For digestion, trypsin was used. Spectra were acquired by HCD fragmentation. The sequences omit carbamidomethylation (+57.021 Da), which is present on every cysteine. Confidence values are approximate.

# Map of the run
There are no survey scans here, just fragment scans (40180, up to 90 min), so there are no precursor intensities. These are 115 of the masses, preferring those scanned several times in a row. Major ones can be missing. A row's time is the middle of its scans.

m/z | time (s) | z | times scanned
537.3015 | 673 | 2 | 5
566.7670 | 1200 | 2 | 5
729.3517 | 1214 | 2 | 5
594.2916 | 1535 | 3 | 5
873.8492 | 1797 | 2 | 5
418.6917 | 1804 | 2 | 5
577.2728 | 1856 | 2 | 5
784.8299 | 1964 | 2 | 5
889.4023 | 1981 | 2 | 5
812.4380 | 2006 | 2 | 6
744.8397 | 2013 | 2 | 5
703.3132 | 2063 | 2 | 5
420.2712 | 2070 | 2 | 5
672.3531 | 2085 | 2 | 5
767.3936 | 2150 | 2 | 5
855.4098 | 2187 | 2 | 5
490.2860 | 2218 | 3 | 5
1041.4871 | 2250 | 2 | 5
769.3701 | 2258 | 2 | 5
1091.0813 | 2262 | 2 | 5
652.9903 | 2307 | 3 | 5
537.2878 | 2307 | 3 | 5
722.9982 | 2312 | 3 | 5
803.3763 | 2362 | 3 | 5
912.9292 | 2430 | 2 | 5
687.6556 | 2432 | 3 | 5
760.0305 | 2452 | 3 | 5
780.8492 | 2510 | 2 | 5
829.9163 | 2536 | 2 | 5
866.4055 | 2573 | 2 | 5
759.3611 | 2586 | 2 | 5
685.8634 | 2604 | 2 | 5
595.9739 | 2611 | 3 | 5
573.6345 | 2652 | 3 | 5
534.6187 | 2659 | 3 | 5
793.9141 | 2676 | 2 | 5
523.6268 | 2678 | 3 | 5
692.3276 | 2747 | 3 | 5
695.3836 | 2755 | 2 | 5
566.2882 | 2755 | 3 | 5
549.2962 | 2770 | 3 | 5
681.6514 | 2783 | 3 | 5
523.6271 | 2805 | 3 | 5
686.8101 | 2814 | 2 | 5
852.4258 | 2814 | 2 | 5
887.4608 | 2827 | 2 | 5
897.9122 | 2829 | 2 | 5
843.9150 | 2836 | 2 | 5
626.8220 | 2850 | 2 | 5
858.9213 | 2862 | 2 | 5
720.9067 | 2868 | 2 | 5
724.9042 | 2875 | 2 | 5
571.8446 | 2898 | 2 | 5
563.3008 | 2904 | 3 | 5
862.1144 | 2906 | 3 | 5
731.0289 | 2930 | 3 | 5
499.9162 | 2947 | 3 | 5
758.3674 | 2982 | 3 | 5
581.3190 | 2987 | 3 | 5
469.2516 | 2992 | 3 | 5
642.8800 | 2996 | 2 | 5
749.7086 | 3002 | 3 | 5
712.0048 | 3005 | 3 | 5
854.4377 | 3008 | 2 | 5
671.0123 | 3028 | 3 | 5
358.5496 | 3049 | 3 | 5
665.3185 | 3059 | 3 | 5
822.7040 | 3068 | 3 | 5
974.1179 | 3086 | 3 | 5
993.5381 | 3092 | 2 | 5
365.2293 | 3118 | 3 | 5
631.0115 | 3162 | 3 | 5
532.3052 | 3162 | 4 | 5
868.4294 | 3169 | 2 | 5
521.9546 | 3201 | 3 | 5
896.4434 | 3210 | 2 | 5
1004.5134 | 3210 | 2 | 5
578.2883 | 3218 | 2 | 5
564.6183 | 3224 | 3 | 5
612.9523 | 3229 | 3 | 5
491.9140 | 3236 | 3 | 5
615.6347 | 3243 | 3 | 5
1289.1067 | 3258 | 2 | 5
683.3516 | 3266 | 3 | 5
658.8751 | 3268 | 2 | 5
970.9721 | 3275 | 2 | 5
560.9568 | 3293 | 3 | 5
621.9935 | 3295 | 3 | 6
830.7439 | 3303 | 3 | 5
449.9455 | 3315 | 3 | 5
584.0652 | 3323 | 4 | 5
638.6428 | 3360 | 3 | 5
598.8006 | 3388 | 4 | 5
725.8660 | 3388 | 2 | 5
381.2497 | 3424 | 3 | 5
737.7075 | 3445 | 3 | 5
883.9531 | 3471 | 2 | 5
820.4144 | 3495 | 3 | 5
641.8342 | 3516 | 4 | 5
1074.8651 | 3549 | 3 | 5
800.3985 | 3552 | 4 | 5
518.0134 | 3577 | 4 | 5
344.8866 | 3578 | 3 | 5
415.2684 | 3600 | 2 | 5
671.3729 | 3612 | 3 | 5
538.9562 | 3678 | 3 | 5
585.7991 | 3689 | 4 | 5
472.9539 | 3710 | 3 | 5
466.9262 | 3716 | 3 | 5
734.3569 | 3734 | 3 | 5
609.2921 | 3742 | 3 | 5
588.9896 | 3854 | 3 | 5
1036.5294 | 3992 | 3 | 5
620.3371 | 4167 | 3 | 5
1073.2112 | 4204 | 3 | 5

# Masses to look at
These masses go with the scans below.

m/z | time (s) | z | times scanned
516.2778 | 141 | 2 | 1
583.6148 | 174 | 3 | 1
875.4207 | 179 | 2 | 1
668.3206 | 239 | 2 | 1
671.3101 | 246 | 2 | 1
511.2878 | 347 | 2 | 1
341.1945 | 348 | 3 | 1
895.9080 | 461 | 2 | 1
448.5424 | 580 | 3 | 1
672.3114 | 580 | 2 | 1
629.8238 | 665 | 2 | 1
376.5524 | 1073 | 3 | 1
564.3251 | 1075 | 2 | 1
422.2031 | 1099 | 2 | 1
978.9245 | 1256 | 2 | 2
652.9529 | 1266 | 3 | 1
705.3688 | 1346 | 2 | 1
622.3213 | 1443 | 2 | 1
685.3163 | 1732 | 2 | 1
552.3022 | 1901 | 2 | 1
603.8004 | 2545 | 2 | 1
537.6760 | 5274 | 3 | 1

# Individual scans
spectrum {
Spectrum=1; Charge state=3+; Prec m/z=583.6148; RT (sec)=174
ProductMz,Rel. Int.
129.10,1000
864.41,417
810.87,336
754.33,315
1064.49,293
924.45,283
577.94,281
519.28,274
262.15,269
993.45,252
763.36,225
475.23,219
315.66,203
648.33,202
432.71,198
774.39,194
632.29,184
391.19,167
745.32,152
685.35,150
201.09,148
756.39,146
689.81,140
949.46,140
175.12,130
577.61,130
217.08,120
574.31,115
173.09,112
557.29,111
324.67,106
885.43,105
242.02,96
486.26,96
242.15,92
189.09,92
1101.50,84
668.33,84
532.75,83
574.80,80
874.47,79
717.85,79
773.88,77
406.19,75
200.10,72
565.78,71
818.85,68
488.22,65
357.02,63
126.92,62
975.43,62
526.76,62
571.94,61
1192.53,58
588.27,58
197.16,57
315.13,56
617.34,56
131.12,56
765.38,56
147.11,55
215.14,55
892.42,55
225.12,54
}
Assignment: KLEDAQAETDEKESR - 99%
Explained peaks:
AE-28 internal 173.09
y1 175.12
TD-28 internal 189.09
AQ internal 200.10
AE internal 201.09
TD internal 217.08
y2 262.15
DAQ internal 315.13
y5-18(2+) 315.66
y5(2+) 324.67
y3 391.19
y7(2+) 432.71
b4 486.26
y8-18(2+) 488.22
y9(2+) 532.75
b5 557.29
parent-18(3+) 577.61
parent-17(3+) 577.94
y10-17(2+) 588.27
y11(2+) 632.29
y5 648.33
b6-17 668.33
b6 685.35
y12(2+) 689.81
y13-18(2+) 745.32
y13(2+) 754.33
b7 756.39
y6 763.36
y14(2+) 810.87
y7 864.41
b8 885.43
y8-18 975.43
y8 993.45
y9 1064.49
b10 1101.50

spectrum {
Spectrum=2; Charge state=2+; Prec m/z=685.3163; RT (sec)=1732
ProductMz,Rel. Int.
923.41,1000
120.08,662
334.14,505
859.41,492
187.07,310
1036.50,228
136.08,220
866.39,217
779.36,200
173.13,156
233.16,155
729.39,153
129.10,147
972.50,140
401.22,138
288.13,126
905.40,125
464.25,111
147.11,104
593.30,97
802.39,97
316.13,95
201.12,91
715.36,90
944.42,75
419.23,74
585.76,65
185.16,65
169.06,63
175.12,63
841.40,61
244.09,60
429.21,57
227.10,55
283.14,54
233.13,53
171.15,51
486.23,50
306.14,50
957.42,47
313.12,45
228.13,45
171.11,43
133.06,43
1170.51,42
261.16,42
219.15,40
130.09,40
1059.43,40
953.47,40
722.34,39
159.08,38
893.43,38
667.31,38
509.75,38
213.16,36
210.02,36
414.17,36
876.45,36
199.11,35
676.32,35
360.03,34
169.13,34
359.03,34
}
Assignment: EGFIGSGEEGM[+15.9949]LK - 99%
Explained peaks:
immonium F 120.08
y1-18 129.10
y1-17 130.09
y1 147.11
a2 159.08
b2-18 169.06
IG internal 171.11
b2 187.07
FI-28 internal 233.16
FI internal 261.16
a3 306.14
b3-18 316.13
b3 334.14
b4-18 429.21
y4 464.25
b5-18 486.23
y10-18(2+) 509.75
y5 593.30
y7-64 715.36
y6 722.34
y7 779.36
y8-64 802.39
y9-64 859.41
y8 866.39
y9-18 905.40
y9 923.41
y10-64 972.50
y10 1036.50

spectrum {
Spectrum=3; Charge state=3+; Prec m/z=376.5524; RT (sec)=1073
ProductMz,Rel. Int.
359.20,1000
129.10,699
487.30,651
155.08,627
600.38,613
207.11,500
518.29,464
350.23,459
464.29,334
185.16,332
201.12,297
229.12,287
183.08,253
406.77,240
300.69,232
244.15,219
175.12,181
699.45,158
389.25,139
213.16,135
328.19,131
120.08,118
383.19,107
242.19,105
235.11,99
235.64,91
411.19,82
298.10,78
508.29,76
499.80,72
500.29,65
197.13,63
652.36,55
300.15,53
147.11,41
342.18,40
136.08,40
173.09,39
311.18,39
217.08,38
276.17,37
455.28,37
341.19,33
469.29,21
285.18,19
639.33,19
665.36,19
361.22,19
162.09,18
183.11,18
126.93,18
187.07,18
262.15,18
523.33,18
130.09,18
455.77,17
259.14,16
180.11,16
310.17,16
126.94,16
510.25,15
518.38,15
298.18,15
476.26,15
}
Assignment: EADLVIKPSR - 99%
Explained peaks:
a2 173.09
y1 175.12
y3(2+) 180.11
b2-18 183.08
LV-28 internal 185.16
AD internal 187.07
DL-28 internal 201.12
LV internal 213.16
DL internal 229.12
y4-17(2+) 235.64
IK internal 242.19
y4(2+) 244.15
y2 262.15
b3-18 298.10
ADL internal 300.15
y5(2+) 300.69
DLV internal 328.19
y3-18 341.19
y3-17 342.18
y6(2+) 350.23
y3 359.20
y7(2+) 406.77
b4-18 411.19
y8-18(2+) 455.28
y8-17(2+) 455.77
y8(2+) 464.29
y4-18 469.29
y4 487.30
y9(2+) 499.80
b5-18 510.25
y5 600.38
y6 699.45

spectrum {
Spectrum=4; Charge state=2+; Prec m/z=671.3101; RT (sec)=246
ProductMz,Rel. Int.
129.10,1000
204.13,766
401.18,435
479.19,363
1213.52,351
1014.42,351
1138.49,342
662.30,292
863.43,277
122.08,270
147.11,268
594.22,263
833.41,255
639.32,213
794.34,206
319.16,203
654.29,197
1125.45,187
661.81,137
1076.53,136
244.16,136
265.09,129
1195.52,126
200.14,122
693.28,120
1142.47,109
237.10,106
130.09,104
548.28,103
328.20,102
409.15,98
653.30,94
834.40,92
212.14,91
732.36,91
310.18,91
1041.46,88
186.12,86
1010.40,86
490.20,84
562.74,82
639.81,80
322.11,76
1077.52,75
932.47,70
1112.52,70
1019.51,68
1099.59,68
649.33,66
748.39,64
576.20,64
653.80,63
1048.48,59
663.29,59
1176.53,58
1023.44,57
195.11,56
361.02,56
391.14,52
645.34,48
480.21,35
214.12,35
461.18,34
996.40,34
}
Assignment: KAQKENM[+15.9949]SDM[+15.9949]K - 65%
Explained peaks:
y1-18 129.10
y1-17 130.09
y1 147.11
b2 200.14
b3-18 310.18
b3 328.20
y9-18(2+) 562.74
parent-64(2+) 639.32
parent-18(2+) 662.30
y6-64 693.28
y8-18 996.40
y8 1014.42
b9 1048.48
y9-17 1125.45
y9 1142.47
b10 1195.52
y10 1213.52

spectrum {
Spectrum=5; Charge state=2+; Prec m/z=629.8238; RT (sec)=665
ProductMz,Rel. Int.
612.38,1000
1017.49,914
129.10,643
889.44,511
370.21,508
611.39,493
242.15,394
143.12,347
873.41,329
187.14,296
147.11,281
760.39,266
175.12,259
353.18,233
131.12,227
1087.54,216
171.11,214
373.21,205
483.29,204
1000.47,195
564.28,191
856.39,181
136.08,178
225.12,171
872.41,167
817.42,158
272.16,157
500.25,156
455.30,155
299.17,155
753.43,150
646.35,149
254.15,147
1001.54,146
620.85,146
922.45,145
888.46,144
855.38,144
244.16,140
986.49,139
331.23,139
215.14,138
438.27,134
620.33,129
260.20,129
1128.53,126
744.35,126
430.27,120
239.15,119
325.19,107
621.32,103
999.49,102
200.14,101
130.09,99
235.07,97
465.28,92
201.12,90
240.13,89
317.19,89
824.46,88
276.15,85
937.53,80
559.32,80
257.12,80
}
Assignment: LQQENSELAAR - 99%
Explained peaks:
y1 175.12
b2-17 225.12
b2 242.15
y3 317.19
b3-17 353.18
b3 370.21
y4 430.27
y9-18(2+) 500.25
y5 559.32
y10-18(2+) 564.28
parent-17(2+) 621.32
y6 646.35
y7 760.39
y8-17 872.41
y8 889.44
y9-18 999.49
y9-17 1000.47
y9 1017.49
y10-17 1128.53

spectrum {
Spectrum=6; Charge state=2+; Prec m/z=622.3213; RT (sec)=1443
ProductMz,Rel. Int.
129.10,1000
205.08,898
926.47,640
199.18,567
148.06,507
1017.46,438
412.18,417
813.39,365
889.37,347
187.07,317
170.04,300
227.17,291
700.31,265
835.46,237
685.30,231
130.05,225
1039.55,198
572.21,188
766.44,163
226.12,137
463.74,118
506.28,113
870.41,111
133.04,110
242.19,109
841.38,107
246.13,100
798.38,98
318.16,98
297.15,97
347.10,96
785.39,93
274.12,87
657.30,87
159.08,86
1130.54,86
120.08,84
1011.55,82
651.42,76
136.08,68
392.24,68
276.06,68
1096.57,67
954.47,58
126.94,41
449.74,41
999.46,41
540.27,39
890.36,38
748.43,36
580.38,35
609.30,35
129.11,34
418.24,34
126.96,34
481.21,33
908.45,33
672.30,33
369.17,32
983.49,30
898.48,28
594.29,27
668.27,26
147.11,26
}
Assignment: ILKPQADCIGE - 99%
Explained peaks:
y1-18 130.05
immonium C(cam) 133.04
y1 148.06
y2-18 187.07
a2 199.18
y2 205.08
PQ internal 226.12
b2 227.17
LK internal 242.19
CI-28 internal 246.13
CI internal 274.12
DC internal 276.06
PQA internal 297.15
y3 318.16
ADC internal 347.10
PQAD internal 412.18
b8(2+) 463.74
b10-17(2+) 540.27
PQADC internal 572.21
b5 580.38
b6 651.42
PQADCI internal 685.30
b7-18 748.43
b7 766.44
y8 889.37
a8 898.48
b8-18 908.45
b8 926.47
y9-18 999.46
y9 1017.46
b9 1039.55
b10 1096.57
y10 1130.54

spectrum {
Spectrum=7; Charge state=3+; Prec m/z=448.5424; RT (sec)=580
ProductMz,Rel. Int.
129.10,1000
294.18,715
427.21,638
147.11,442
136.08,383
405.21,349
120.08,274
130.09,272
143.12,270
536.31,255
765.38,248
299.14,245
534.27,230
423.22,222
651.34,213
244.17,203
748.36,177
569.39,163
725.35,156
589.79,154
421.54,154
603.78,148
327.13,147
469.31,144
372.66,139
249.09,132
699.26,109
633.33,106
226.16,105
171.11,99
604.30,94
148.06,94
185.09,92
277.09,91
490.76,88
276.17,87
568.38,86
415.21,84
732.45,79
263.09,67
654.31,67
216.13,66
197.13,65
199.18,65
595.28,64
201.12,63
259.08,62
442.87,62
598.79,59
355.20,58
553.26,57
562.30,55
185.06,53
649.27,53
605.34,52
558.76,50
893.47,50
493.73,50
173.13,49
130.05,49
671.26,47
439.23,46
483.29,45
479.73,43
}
Assignment: M[+15.9949]ESSKNDLEFK - 99%
Explained peaks:
immonium F 120.08
y1-18 129.10
y1-17 130.09
y1 147.11
SK internal 216.13
a2 249.09
b2-18 259.08
y2-18 276.17
b2 277.09
y2 294.18
y3-18 405.21
y3 423.22
parent-64(3+) 427.21
parent-17(3+) 442.87
y8(2+) 490.76
y9(2+) 534.27
y4 536.31
y10-18(2+) 589.79
y10(2+) 598.79
y5 651.34
y6-17 748.36
y6 765.38
y7 893.47

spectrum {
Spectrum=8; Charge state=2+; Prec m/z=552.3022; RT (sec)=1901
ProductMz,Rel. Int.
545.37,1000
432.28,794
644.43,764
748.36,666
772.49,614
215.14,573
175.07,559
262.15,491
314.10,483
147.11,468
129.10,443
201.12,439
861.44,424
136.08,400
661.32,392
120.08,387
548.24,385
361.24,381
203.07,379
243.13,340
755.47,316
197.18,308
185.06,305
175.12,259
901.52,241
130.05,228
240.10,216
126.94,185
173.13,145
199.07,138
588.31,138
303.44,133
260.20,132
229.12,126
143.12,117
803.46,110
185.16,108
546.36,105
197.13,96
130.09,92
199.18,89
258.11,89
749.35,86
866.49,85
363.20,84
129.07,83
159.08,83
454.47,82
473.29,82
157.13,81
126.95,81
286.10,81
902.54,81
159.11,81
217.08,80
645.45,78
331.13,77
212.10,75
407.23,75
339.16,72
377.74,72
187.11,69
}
Assignment: DSEQVIATLK - 99%
Explained peaks:
y1-18 129.10
y1-17 130.09
y1 147.11
a2 175.07
b2-18 185.06
TL-18 internal 197.13
SE-18 internal 199.07
b2 203.07
TL internal 215.14
SE internal 217.08
EQ-18 internal 240.10
EQ internal 258.11
y2 260.20
b3-18 314.10
y3 361.24
y7-18(2+) 377.74
y4 432.28
y5 545.37
y6 644.43
y7-17 755.47
y7 772.49
y8 901.52

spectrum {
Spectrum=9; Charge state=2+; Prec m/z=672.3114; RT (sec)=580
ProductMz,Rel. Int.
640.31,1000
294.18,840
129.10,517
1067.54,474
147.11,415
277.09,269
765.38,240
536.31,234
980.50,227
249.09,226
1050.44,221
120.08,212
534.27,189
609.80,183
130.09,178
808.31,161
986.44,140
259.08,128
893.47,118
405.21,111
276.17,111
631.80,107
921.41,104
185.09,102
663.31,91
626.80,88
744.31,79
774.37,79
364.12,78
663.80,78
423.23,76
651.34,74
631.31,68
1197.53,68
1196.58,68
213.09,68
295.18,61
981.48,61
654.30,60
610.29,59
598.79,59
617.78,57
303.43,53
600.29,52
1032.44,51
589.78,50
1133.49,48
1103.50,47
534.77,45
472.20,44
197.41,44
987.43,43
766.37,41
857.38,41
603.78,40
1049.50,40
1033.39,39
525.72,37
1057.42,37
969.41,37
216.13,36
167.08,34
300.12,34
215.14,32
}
The same neutral mass as scan 7, at another charge and at about the same time. Recurring here: that scan's y1, y2, y3, y4, y5, y6, y7 and y9(2+).
Assignment: M[+15.9949]ESSKNDLEFK - 99%
Explained peaks:
immonium F 120.08
y1-18 129.10
y1-17 130.09
y1 147.11
b2-64 213.09
SK internal 216.13
a2 249.09
b2-18 259.08
y2-18 276.17
b2 277.09
y2 294.18
b3-64 300.12
b3 364.12
y3-18 405.21
y3 423.23
y9(2+) 534.27
y4 536.31
y10-18(2+) 589.78
parent-64(2+) 640.31
y5 651.34
parent-18(2+) 663.31
parent-17(2+) 663.80
b7-64 744.31
y6 765.38
b7 808.31
y7 893.47
y8 980.50
b9-64 986.44
b9-18 1032.44
b9 1050.44
y9 1067.54
y10 1196.58

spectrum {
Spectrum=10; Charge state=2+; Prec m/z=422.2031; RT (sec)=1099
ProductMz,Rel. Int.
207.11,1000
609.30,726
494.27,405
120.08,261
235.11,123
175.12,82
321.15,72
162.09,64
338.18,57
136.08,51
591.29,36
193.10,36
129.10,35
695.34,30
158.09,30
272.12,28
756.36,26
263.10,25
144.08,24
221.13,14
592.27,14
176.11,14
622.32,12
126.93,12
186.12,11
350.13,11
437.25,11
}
Assignment: SFDGVYR - 99%
Explained peaks:
immonium F 120.08
immonium Y 136.08
y1-17 158.09
y1 175.12
a2 207.11
b2 235.11
FD internal 263.10
DGV internal 272.12
y2-17 321.15
y2 338.18
b3 350.13
y3 437.25
y4 494.27
y5-18 591.29
y5-17 592.27
y5 609.30
y6 756.36

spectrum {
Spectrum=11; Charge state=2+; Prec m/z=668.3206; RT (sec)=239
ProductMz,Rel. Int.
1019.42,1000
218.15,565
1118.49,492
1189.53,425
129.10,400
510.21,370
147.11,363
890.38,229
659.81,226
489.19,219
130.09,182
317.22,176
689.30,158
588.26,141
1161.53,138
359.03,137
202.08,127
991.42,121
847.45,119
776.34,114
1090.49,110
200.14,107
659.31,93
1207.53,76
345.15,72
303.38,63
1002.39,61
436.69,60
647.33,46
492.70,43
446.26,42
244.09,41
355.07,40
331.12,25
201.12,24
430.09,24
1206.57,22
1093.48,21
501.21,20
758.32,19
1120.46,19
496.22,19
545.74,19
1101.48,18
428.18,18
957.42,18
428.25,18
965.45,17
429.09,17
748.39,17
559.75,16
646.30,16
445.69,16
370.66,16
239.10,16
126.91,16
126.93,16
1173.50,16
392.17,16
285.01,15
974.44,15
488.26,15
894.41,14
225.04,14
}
Assignment: RGCDVTSNEVAK - 99%
Explained peaks:
y1-18 129.10
y1-17 130.09
y1 147.11
y2-18 200.14
y2-17 201.12
SN internal 202.08
y2 218.15
NE internal 244.09
y3 317.22
SNE internal 331.12
b6(2+) 345.15
y4-18 428.25
b8-18(2+) 436.69
b8(2+) 445.69
y4 446.26
b4 489.19
b9-18(2+) 501.21
b9(2+) 510.21
b10(2+) 559.75
b5 588.26
y6 647.33
parent-18(2+) 659.31
parent-17(2+) 659.81
b6 689.30
y7 748.39
b7-18 758.32
b7 776.34
y8 847.45
b8 890.38
a9 991.42
b9-17 1002.39
b9 1019.42
a10 1090.49
b10 1118.49
y11-18 1161.53
b11 1189.53

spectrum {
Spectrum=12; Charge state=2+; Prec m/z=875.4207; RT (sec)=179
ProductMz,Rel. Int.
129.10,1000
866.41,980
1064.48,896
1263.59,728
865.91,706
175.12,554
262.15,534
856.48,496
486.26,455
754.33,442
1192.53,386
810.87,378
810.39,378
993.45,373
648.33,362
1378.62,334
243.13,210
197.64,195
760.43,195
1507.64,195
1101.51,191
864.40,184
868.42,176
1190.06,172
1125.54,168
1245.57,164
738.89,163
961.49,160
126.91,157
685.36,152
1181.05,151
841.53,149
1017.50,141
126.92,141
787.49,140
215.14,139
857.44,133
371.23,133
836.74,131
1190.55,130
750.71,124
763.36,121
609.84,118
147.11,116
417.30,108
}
Assignment: KLEDAQAETDEKESR via the M+1 peak - 99%
Explained peaks:
y1 175.12
LE-28 internal 215.14
LE internal 243.13
y2 262.15
b3 371.23
b4 486.26
y5 648.33
b6 685.36
y13(2+) 754.33
y6 763.36
y14(2+) 810.87
y7 864.40
parent-18(2+) 865.91
parent-17(2+) 866.41
b8-17 868.42
y8 993.45
y9 1064.48
b10 1101.51
y10 1192.53
y11-18 1245.57
y11 1263.59
y12 1378.62
y13 1507.64

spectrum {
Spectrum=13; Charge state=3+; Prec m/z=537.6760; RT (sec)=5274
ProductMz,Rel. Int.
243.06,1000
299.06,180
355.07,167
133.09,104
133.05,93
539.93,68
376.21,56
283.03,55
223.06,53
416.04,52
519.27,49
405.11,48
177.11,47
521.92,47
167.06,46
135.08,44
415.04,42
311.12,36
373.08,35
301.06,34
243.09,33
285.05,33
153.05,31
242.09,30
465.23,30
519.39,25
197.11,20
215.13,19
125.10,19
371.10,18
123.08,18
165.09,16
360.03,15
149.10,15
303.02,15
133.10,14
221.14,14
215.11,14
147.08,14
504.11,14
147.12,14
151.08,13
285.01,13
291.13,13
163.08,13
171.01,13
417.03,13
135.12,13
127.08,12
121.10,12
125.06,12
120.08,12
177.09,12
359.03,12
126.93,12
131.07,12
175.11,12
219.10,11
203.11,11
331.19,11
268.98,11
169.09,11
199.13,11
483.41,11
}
Assignment: unassigned

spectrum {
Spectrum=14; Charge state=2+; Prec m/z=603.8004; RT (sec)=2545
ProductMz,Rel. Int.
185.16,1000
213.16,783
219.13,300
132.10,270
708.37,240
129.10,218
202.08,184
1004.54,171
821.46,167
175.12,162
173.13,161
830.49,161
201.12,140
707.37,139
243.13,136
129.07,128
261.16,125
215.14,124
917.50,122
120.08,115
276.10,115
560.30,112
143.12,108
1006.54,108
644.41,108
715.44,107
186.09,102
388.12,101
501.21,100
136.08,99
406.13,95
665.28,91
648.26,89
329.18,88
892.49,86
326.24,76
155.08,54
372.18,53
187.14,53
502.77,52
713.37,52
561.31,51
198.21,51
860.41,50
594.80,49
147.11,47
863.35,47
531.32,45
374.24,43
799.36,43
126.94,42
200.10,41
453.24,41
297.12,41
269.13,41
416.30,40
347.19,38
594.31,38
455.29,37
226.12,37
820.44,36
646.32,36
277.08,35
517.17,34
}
Assignment: IVLEEEM[+15.9949]QSL - 99%
Explained peaks:
y1 132.10
a2 185.16
y2-18 201.12
b2 213.16
y2 219.13
b3 326.24
y3-18 329.18
y3 347.19
LEE internal 372.18
EEM[+15.9949]-18 internal 388.12
EEM[+15.9949] internal 406.13
b4 455.29
parent-18(2+) 594.80
b6 713.37
b7 860.41
y7-18 863.35

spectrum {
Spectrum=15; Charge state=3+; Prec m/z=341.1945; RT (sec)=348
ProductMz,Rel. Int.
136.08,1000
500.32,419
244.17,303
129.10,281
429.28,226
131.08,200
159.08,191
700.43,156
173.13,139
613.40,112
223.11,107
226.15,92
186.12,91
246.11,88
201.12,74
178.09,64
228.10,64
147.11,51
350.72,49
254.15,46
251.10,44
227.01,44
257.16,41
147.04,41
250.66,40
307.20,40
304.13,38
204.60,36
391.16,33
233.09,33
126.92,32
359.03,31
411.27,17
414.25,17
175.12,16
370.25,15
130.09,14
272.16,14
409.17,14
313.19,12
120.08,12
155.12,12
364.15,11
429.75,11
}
Assignment: YSASLAGKPK - 99%
Explained peaks:
y1-18 129.10
y1-17 130.09
SA-28 internal 131.08
immonium Y 136.08
y1 147.11
SA internal 159.08
SL-28 internal 173.13
GK internal 186.12
SL internal 201.12
a2 223.11
y2-18 226.15
SAS-18 internal 228.10
b2-18 233.09
y2 244.17
SAS internal 246.11
y5(2+) 250.66
b2 251.10
ASL-18 internal 254.15
AGK internal 257.16
ASL internal 272.16
b3-18 304.13
y6(2+) 307.20
y7(2+) 350.72
LAGK internal 370.25
b4-18 391.16
b4 409.17
y4-18 411.27
y4 429.28
y9(2+) 429.75
y5 500.32
y6 613.40
y7 700.43

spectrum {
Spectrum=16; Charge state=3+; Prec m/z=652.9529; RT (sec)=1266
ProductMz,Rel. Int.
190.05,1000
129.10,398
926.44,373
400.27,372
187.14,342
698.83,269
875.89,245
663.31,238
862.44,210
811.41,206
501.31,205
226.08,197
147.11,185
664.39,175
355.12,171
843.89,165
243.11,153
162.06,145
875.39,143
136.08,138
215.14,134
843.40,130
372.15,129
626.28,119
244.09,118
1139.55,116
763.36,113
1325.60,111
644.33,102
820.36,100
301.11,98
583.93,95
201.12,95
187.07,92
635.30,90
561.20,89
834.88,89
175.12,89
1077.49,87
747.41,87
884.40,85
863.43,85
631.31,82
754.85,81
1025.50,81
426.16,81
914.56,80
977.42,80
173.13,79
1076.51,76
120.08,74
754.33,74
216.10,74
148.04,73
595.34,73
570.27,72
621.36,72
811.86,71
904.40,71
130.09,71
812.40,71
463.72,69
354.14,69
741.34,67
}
Assignment: [+42.0106]-M[+15.9949]QNEAGENVDM[+15.9949]YTPRK - 99%
Explained peaks:
y1-18 129.10
y1-17 130.09
immonium Y 136.08
y1 147.11
a1 162.06
GE internal 187.07
b1 190.05
NE-28 internal 216.10
NE-18 internal 226.08
QN internal 243.11
NE internal 244.09
GEN internal 301.11
y3 400.27
y7(2+) 463.72
y4 501.31
b4 561.20
y9(2+) 570.27
y10-17(2+) 626.28
y11-64(2+) 631.31
y11(2+) 663.31
y12(2+) 698.83
y6-64 747.41
y13-17(2+) 754.85
y13(2+) 763.36
y6 811.41
y14-17(2+) 811.86
y14(2+) 820.36
y7-64 862.44
y15-18(2+) 875.39
y15-17(2+) 875.89
y15(2+) 884.40
y7 926.44
y8 1025.50
y9 1139.55
y11 1325.60

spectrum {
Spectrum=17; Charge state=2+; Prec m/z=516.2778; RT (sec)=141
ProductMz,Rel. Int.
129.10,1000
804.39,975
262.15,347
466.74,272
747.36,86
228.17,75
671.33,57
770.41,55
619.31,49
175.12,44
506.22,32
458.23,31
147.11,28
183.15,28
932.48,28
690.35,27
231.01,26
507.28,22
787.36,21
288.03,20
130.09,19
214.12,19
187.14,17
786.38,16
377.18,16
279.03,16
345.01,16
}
Assignment: VKGGALEDSR - 99%
Explained peaks:
y1 175.12
b2 228.17
y2 262.15
y3 377.18
y9-17(2+) 458.23
y9(2+) 466.74
y4 506.22
parent-18(2+) 507.28
y5 619.31
y6 690.35
y7 747.36
b8 770.41
y8-18 786.38
y8-17 787.36
y8 804.39
y9 932.48

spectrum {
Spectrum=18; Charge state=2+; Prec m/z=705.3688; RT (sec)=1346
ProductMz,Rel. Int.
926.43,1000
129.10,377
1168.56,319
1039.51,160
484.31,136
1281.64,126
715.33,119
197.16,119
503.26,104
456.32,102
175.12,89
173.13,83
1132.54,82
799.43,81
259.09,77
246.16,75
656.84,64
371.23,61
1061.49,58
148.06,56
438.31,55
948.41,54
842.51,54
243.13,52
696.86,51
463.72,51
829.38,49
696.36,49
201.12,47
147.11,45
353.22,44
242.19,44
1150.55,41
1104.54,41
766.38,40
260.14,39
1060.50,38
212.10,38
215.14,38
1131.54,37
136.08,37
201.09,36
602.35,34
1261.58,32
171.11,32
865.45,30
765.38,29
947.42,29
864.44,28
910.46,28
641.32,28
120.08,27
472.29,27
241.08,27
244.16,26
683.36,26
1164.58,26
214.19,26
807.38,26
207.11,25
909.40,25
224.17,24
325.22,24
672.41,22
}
Assignment: KIELPNPDQEAR - 90%
Explained peaks:
y1 175.12
EA internal 201.09
PN internal 212.10
a2 214.19
IE-28 internal 215.14
b2-18 224.17
b2 242.19
IE internal 243.13
y2 246.16
b3-18 353.22
b3 371.23
a4 456.32
y8(2+) 463.72
b4 484.31
y4 503.26
parent-18(2+) 696.36
parent-17(2+) 696.86
y6 715.33
y7 829.38
y8-17 909.40
y8 926.43
y9 1039.51
y10-18 1150.55
b10 1164.58
y10 1168.56
y11 1281.64

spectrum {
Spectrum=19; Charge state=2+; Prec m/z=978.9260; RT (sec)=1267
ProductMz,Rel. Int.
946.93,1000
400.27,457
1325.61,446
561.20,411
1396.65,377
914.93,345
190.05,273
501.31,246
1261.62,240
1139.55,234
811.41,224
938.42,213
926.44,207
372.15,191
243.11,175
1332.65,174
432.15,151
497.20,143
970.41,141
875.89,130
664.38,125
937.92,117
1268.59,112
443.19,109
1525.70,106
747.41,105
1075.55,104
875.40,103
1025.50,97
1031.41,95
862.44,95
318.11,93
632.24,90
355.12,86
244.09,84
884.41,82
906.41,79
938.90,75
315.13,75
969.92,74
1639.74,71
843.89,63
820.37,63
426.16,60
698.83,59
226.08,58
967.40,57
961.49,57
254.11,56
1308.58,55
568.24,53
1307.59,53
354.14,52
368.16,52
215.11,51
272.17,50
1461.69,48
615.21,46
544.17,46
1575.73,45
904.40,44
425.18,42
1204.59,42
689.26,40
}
Same neutral mass as scan 16, in a different charge state and at about the same time. The peaks in common include that scan's y6, y7, y8, y9, y11, y12(2+), y14(2+) and y15(2+).
Assignment: [+42.0106]-M[+15.9949]QNEAGENVDM[+15.9949]YTPRK - 99%
Explained peaks:
b1 190.05
QN-28 internal 215.11
NE-18 internal 226.08
QN internal 243.11
NE internal 244.09
b2-64 254.11
NEA internal 315.13
b2 318.11
QNE-18 internal 354.14
b3-64 368.16
QNE internal 372.15
y3 400.27
b3 432.15
QNEA internal 443.19
b4-64 497.20
y4 501.31
b4-17 544.17
b4 561.20
b5-64 568.24
b5-17 615.21
b5 632.24
y5 664.38
b6 689.26
y12(2+) 698.83
y6-64 747.41
y6 811.41
y14(2+) 820.37
y7-64 862.44
y15-18(2+) 875.40
y15-17(2+) 875.89
y15(2+) 884.41
y7 926.44
parent-64(2+) 946.93
b9-64 967.40
parent-18(2+) 969.92
parent-17(2+) 970.41
y8 1025.50
b9 1031.41
y9-64 1075.55
y9 1139.55
y11-64 1261.62
y10 1268.59
y11-18 1307.59
y11-17 1308.58
y11 1325.61
y12-64 1332.65
y12 1396.65
y13-64 1461.69
y13 1525.70
y14-64 1575.73
y14 1639.74

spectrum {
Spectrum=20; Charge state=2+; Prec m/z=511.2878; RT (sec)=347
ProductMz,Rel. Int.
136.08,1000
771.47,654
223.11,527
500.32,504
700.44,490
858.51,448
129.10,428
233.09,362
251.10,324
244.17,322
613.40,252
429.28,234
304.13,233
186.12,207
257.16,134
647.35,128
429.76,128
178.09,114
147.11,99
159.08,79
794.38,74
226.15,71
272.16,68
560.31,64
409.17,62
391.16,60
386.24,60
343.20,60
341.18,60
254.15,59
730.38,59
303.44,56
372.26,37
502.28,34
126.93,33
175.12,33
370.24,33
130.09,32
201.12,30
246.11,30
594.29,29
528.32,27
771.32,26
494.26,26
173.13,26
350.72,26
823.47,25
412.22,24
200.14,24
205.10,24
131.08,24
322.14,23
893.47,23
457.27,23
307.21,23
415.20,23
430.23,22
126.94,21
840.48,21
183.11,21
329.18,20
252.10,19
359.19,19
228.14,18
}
Same neutral mass as scan 15, in a different charge state and at about the same time. Shared peaks include scan 15's y2, y4, y5, y6, y6(2+), y7, y7(2+) and y9(2+).
Assignment: YSASLAGKPK - 99%
Explained peaks:
y1-18 129.10
y1-17 130.09
SA-28 internal 131.08
immonium Y 136.08
y1 147.11
SA internal 159.08
SL-28 internal 173.13
SL-18 internal 183.11
GK internal 186.12
SL internal 201.12
a2 223.11
y2-18 226.15
b2-18 233.09
y2 244.17
SAS internal 246.11
b2 251.10
ASL-18 internal 254.15
AGK internal 257.16
ASL internal 272.16
b3-18 304.13
y6(2+) 307.21
b3 322.14
SLAG internal 329.18
ASLA internal 343.20
y7(2+) 350.72
SASL internal 359.19
LAGK internal 370.24
y3 372.26
y8(2+) 386.24
b4-18 391.16
b4 409.17
y4 429.28
y9(2+) 429.76
y5 500.32
parent-18(2+) 502.28
y6 613.40
y7 700.44
y8 771.47
y9 858.51

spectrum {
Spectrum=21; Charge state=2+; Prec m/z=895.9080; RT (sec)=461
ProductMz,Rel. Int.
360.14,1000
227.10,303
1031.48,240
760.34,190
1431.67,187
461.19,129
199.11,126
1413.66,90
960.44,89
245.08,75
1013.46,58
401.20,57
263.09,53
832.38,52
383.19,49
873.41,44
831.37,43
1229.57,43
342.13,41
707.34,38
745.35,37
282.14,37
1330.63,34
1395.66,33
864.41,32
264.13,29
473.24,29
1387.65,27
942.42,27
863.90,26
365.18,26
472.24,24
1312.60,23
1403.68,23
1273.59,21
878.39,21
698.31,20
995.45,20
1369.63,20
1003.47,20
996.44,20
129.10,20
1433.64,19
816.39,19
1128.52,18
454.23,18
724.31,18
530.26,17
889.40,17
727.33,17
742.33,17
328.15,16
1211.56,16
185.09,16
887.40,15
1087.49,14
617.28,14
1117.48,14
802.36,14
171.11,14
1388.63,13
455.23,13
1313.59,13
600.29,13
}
Assignment: ASGKEGSQSGAAPTTTPED - 99%
Explained peaks:
PT-28 internal 171.11
PT internal 199.11
PE internal 227.10
y2-18 245.08
y2 263.09
TPE internal 328.15
y3-18 342.13
y3 360.14
PTTT internal 401.20
b5-18 455.23
y4 461.19
b5 473.24
b6 530.26
b7 617.28
b16-18(2+) 707.34
b8-18 727.33
y7-18 742.33
b8 745.35
y7 760.34
y8 831.37
b9 832.38
parent-17(2+) 887.40
b10 889.40
b11-18 942.42
b11 960.44
b12-18 1013.46
b12 1031.48
b13 1128.52
b14-18 1211.56
b14 1229.57
b15-18 1312.60
b15-17 1313.59
b15 1330.63
a16 1403.68
b16-18 1413.66
b16 1431.67

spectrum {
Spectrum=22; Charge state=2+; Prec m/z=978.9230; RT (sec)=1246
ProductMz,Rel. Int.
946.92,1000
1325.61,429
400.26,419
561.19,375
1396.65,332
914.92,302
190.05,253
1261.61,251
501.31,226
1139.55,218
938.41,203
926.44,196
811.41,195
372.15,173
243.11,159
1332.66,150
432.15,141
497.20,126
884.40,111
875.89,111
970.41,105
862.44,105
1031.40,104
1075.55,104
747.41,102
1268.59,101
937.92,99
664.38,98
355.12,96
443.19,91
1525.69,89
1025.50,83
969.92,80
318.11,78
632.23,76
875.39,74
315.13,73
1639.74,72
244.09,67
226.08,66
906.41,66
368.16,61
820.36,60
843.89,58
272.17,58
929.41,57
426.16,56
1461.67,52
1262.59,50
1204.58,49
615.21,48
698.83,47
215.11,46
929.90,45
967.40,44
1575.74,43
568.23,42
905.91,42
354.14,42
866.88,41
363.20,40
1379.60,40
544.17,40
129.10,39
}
The same neutral mass as scan 16, at another charge and at about the same time. Recurring here: that scan's y6, y7, y8, y9, y11, y12(2+), y14(2+) and y15(2+).
Assignment: [+42.0106]-M[+15.9949]QNEAGENVDM[+15.9949]YTPRK - 99%
Explained peaks:
y1-18 129.10
b1 190.05
QN-28 internal 215.11
NE-18 internal 226.08
QN internal 243.11
NE internal 244.09
NEA internal 315.13
b2 318.11
QNE-18 internal 354.14
b3-64 368.16
QNE internal 372.15
y3 400.26
b3 432.15
QNEA internal 443.19
b4-64 497.20
y4 501.31
b4-17 544.17
b4 561.19
b5-64 568.23
b5-17 615.21
b5 632.23
y5 664.38
y12(2+) 698.83
y6-64 747.41
y6 811.41
y14(2+) 820.36
y7-64 862.44
y15-18(2+) 875.39
y15-17(2+) 875.89
y15(2+) 884.40
y7 926.44
parent-64(2+) 946.92
b9-64 967.40
parent-18(2+) 969.92
parent-17(2+) 970.41
y8 1025.50
b9 1031.40
y9-64 1075.55
y9 1139.55
y10-64 1204.58
y11-64 1261.61
y10 1268.59
y11 1325.61
y12 1396.65
y13 1525.69
y14-64 1575.74
y14 1639.74

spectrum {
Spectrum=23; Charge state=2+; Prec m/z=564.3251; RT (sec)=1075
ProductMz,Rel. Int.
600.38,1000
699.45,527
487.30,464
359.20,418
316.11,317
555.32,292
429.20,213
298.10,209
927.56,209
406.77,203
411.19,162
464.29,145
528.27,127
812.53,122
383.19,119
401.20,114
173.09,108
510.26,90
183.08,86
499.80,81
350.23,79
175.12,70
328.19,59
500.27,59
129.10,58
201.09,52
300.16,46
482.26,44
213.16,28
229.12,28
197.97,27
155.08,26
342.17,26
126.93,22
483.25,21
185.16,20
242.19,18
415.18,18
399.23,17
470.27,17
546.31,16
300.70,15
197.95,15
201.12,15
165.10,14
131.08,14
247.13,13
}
Same neutral mass as scan 3, at another charge and at about the same time. Recurring here: scan 3's y3, y4, y5, y6, y6(2+), y7(2+), y8(2+) and y9(2+).
Assignment: EADLVIKPSR - 99%
Explained peaks:
a2 173.09
y1 175.12
b2-18 183.08
LV-28 internal 185.16
b2 201.09
DL-28 internal 201.12
LV internal 213.16
DL internal 229.12
IK internal 242.19
b3-18 298.10
ADL internal 300.16
b3 316.11
DLV internal 328.19
y3-17 342.17
y6(2+) 350.23
y3 359.20
ADLV internal 399.23
a4 401.20
y7(2+) 406.77
b4-18 411.19
b4 429.20
y8(2+) 464.29
y4-17 470.27
y4 487.30
y9(2+) 499.80
a5 500.27
b5-18 510.26
b5 528.27
parent-18(2+) 555.32
y5 600.38
y6 699.45
y7 812.53
y8 927.56

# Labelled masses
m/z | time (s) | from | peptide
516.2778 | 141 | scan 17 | VKGGALEDSR
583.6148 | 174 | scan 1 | KLEDAQAETDEKESR
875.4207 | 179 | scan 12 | KLEDAQAETDEKESR via the M+1 peak
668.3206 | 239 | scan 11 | RGCDVTSNEVAK
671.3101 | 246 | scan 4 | KAQKENM[+15.9949]SDM[+15.9949]K (uncertain)
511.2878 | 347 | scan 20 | YSASLAGKPK
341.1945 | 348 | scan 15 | YSASLAGKPK
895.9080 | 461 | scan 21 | ASGKEGSQSGAAPTTTPED
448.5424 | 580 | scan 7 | M[+15.9949]ESSKNDLEFK
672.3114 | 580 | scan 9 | M[+15.9949]ESSKNDLEFK
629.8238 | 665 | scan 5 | LQQENSELAAR
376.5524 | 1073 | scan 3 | EADLVIKPSR
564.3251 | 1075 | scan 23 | EADLVIKPSR
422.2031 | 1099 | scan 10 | SFDGVYR
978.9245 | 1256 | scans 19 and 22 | [+42.0106]-M[+15.9949]QNEAGENVDM[+15.9949]YTPRK
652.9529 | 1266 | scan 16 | [+42.0106]-M[+15.9949]QNEAGENVDM[+15.9949]YTPRK
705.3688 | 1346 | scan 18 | KIELPNPDQEAR
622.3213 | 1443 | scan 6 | ILKPQADCIGE
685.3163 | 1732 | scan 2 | EGFIGSGEEGM[+15.9949]LK
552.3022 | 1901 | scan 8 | DSEQVIATLK
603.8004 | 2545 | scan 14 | IVLEEEM[+15.9949]QSL
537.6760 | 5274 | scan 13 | not assigned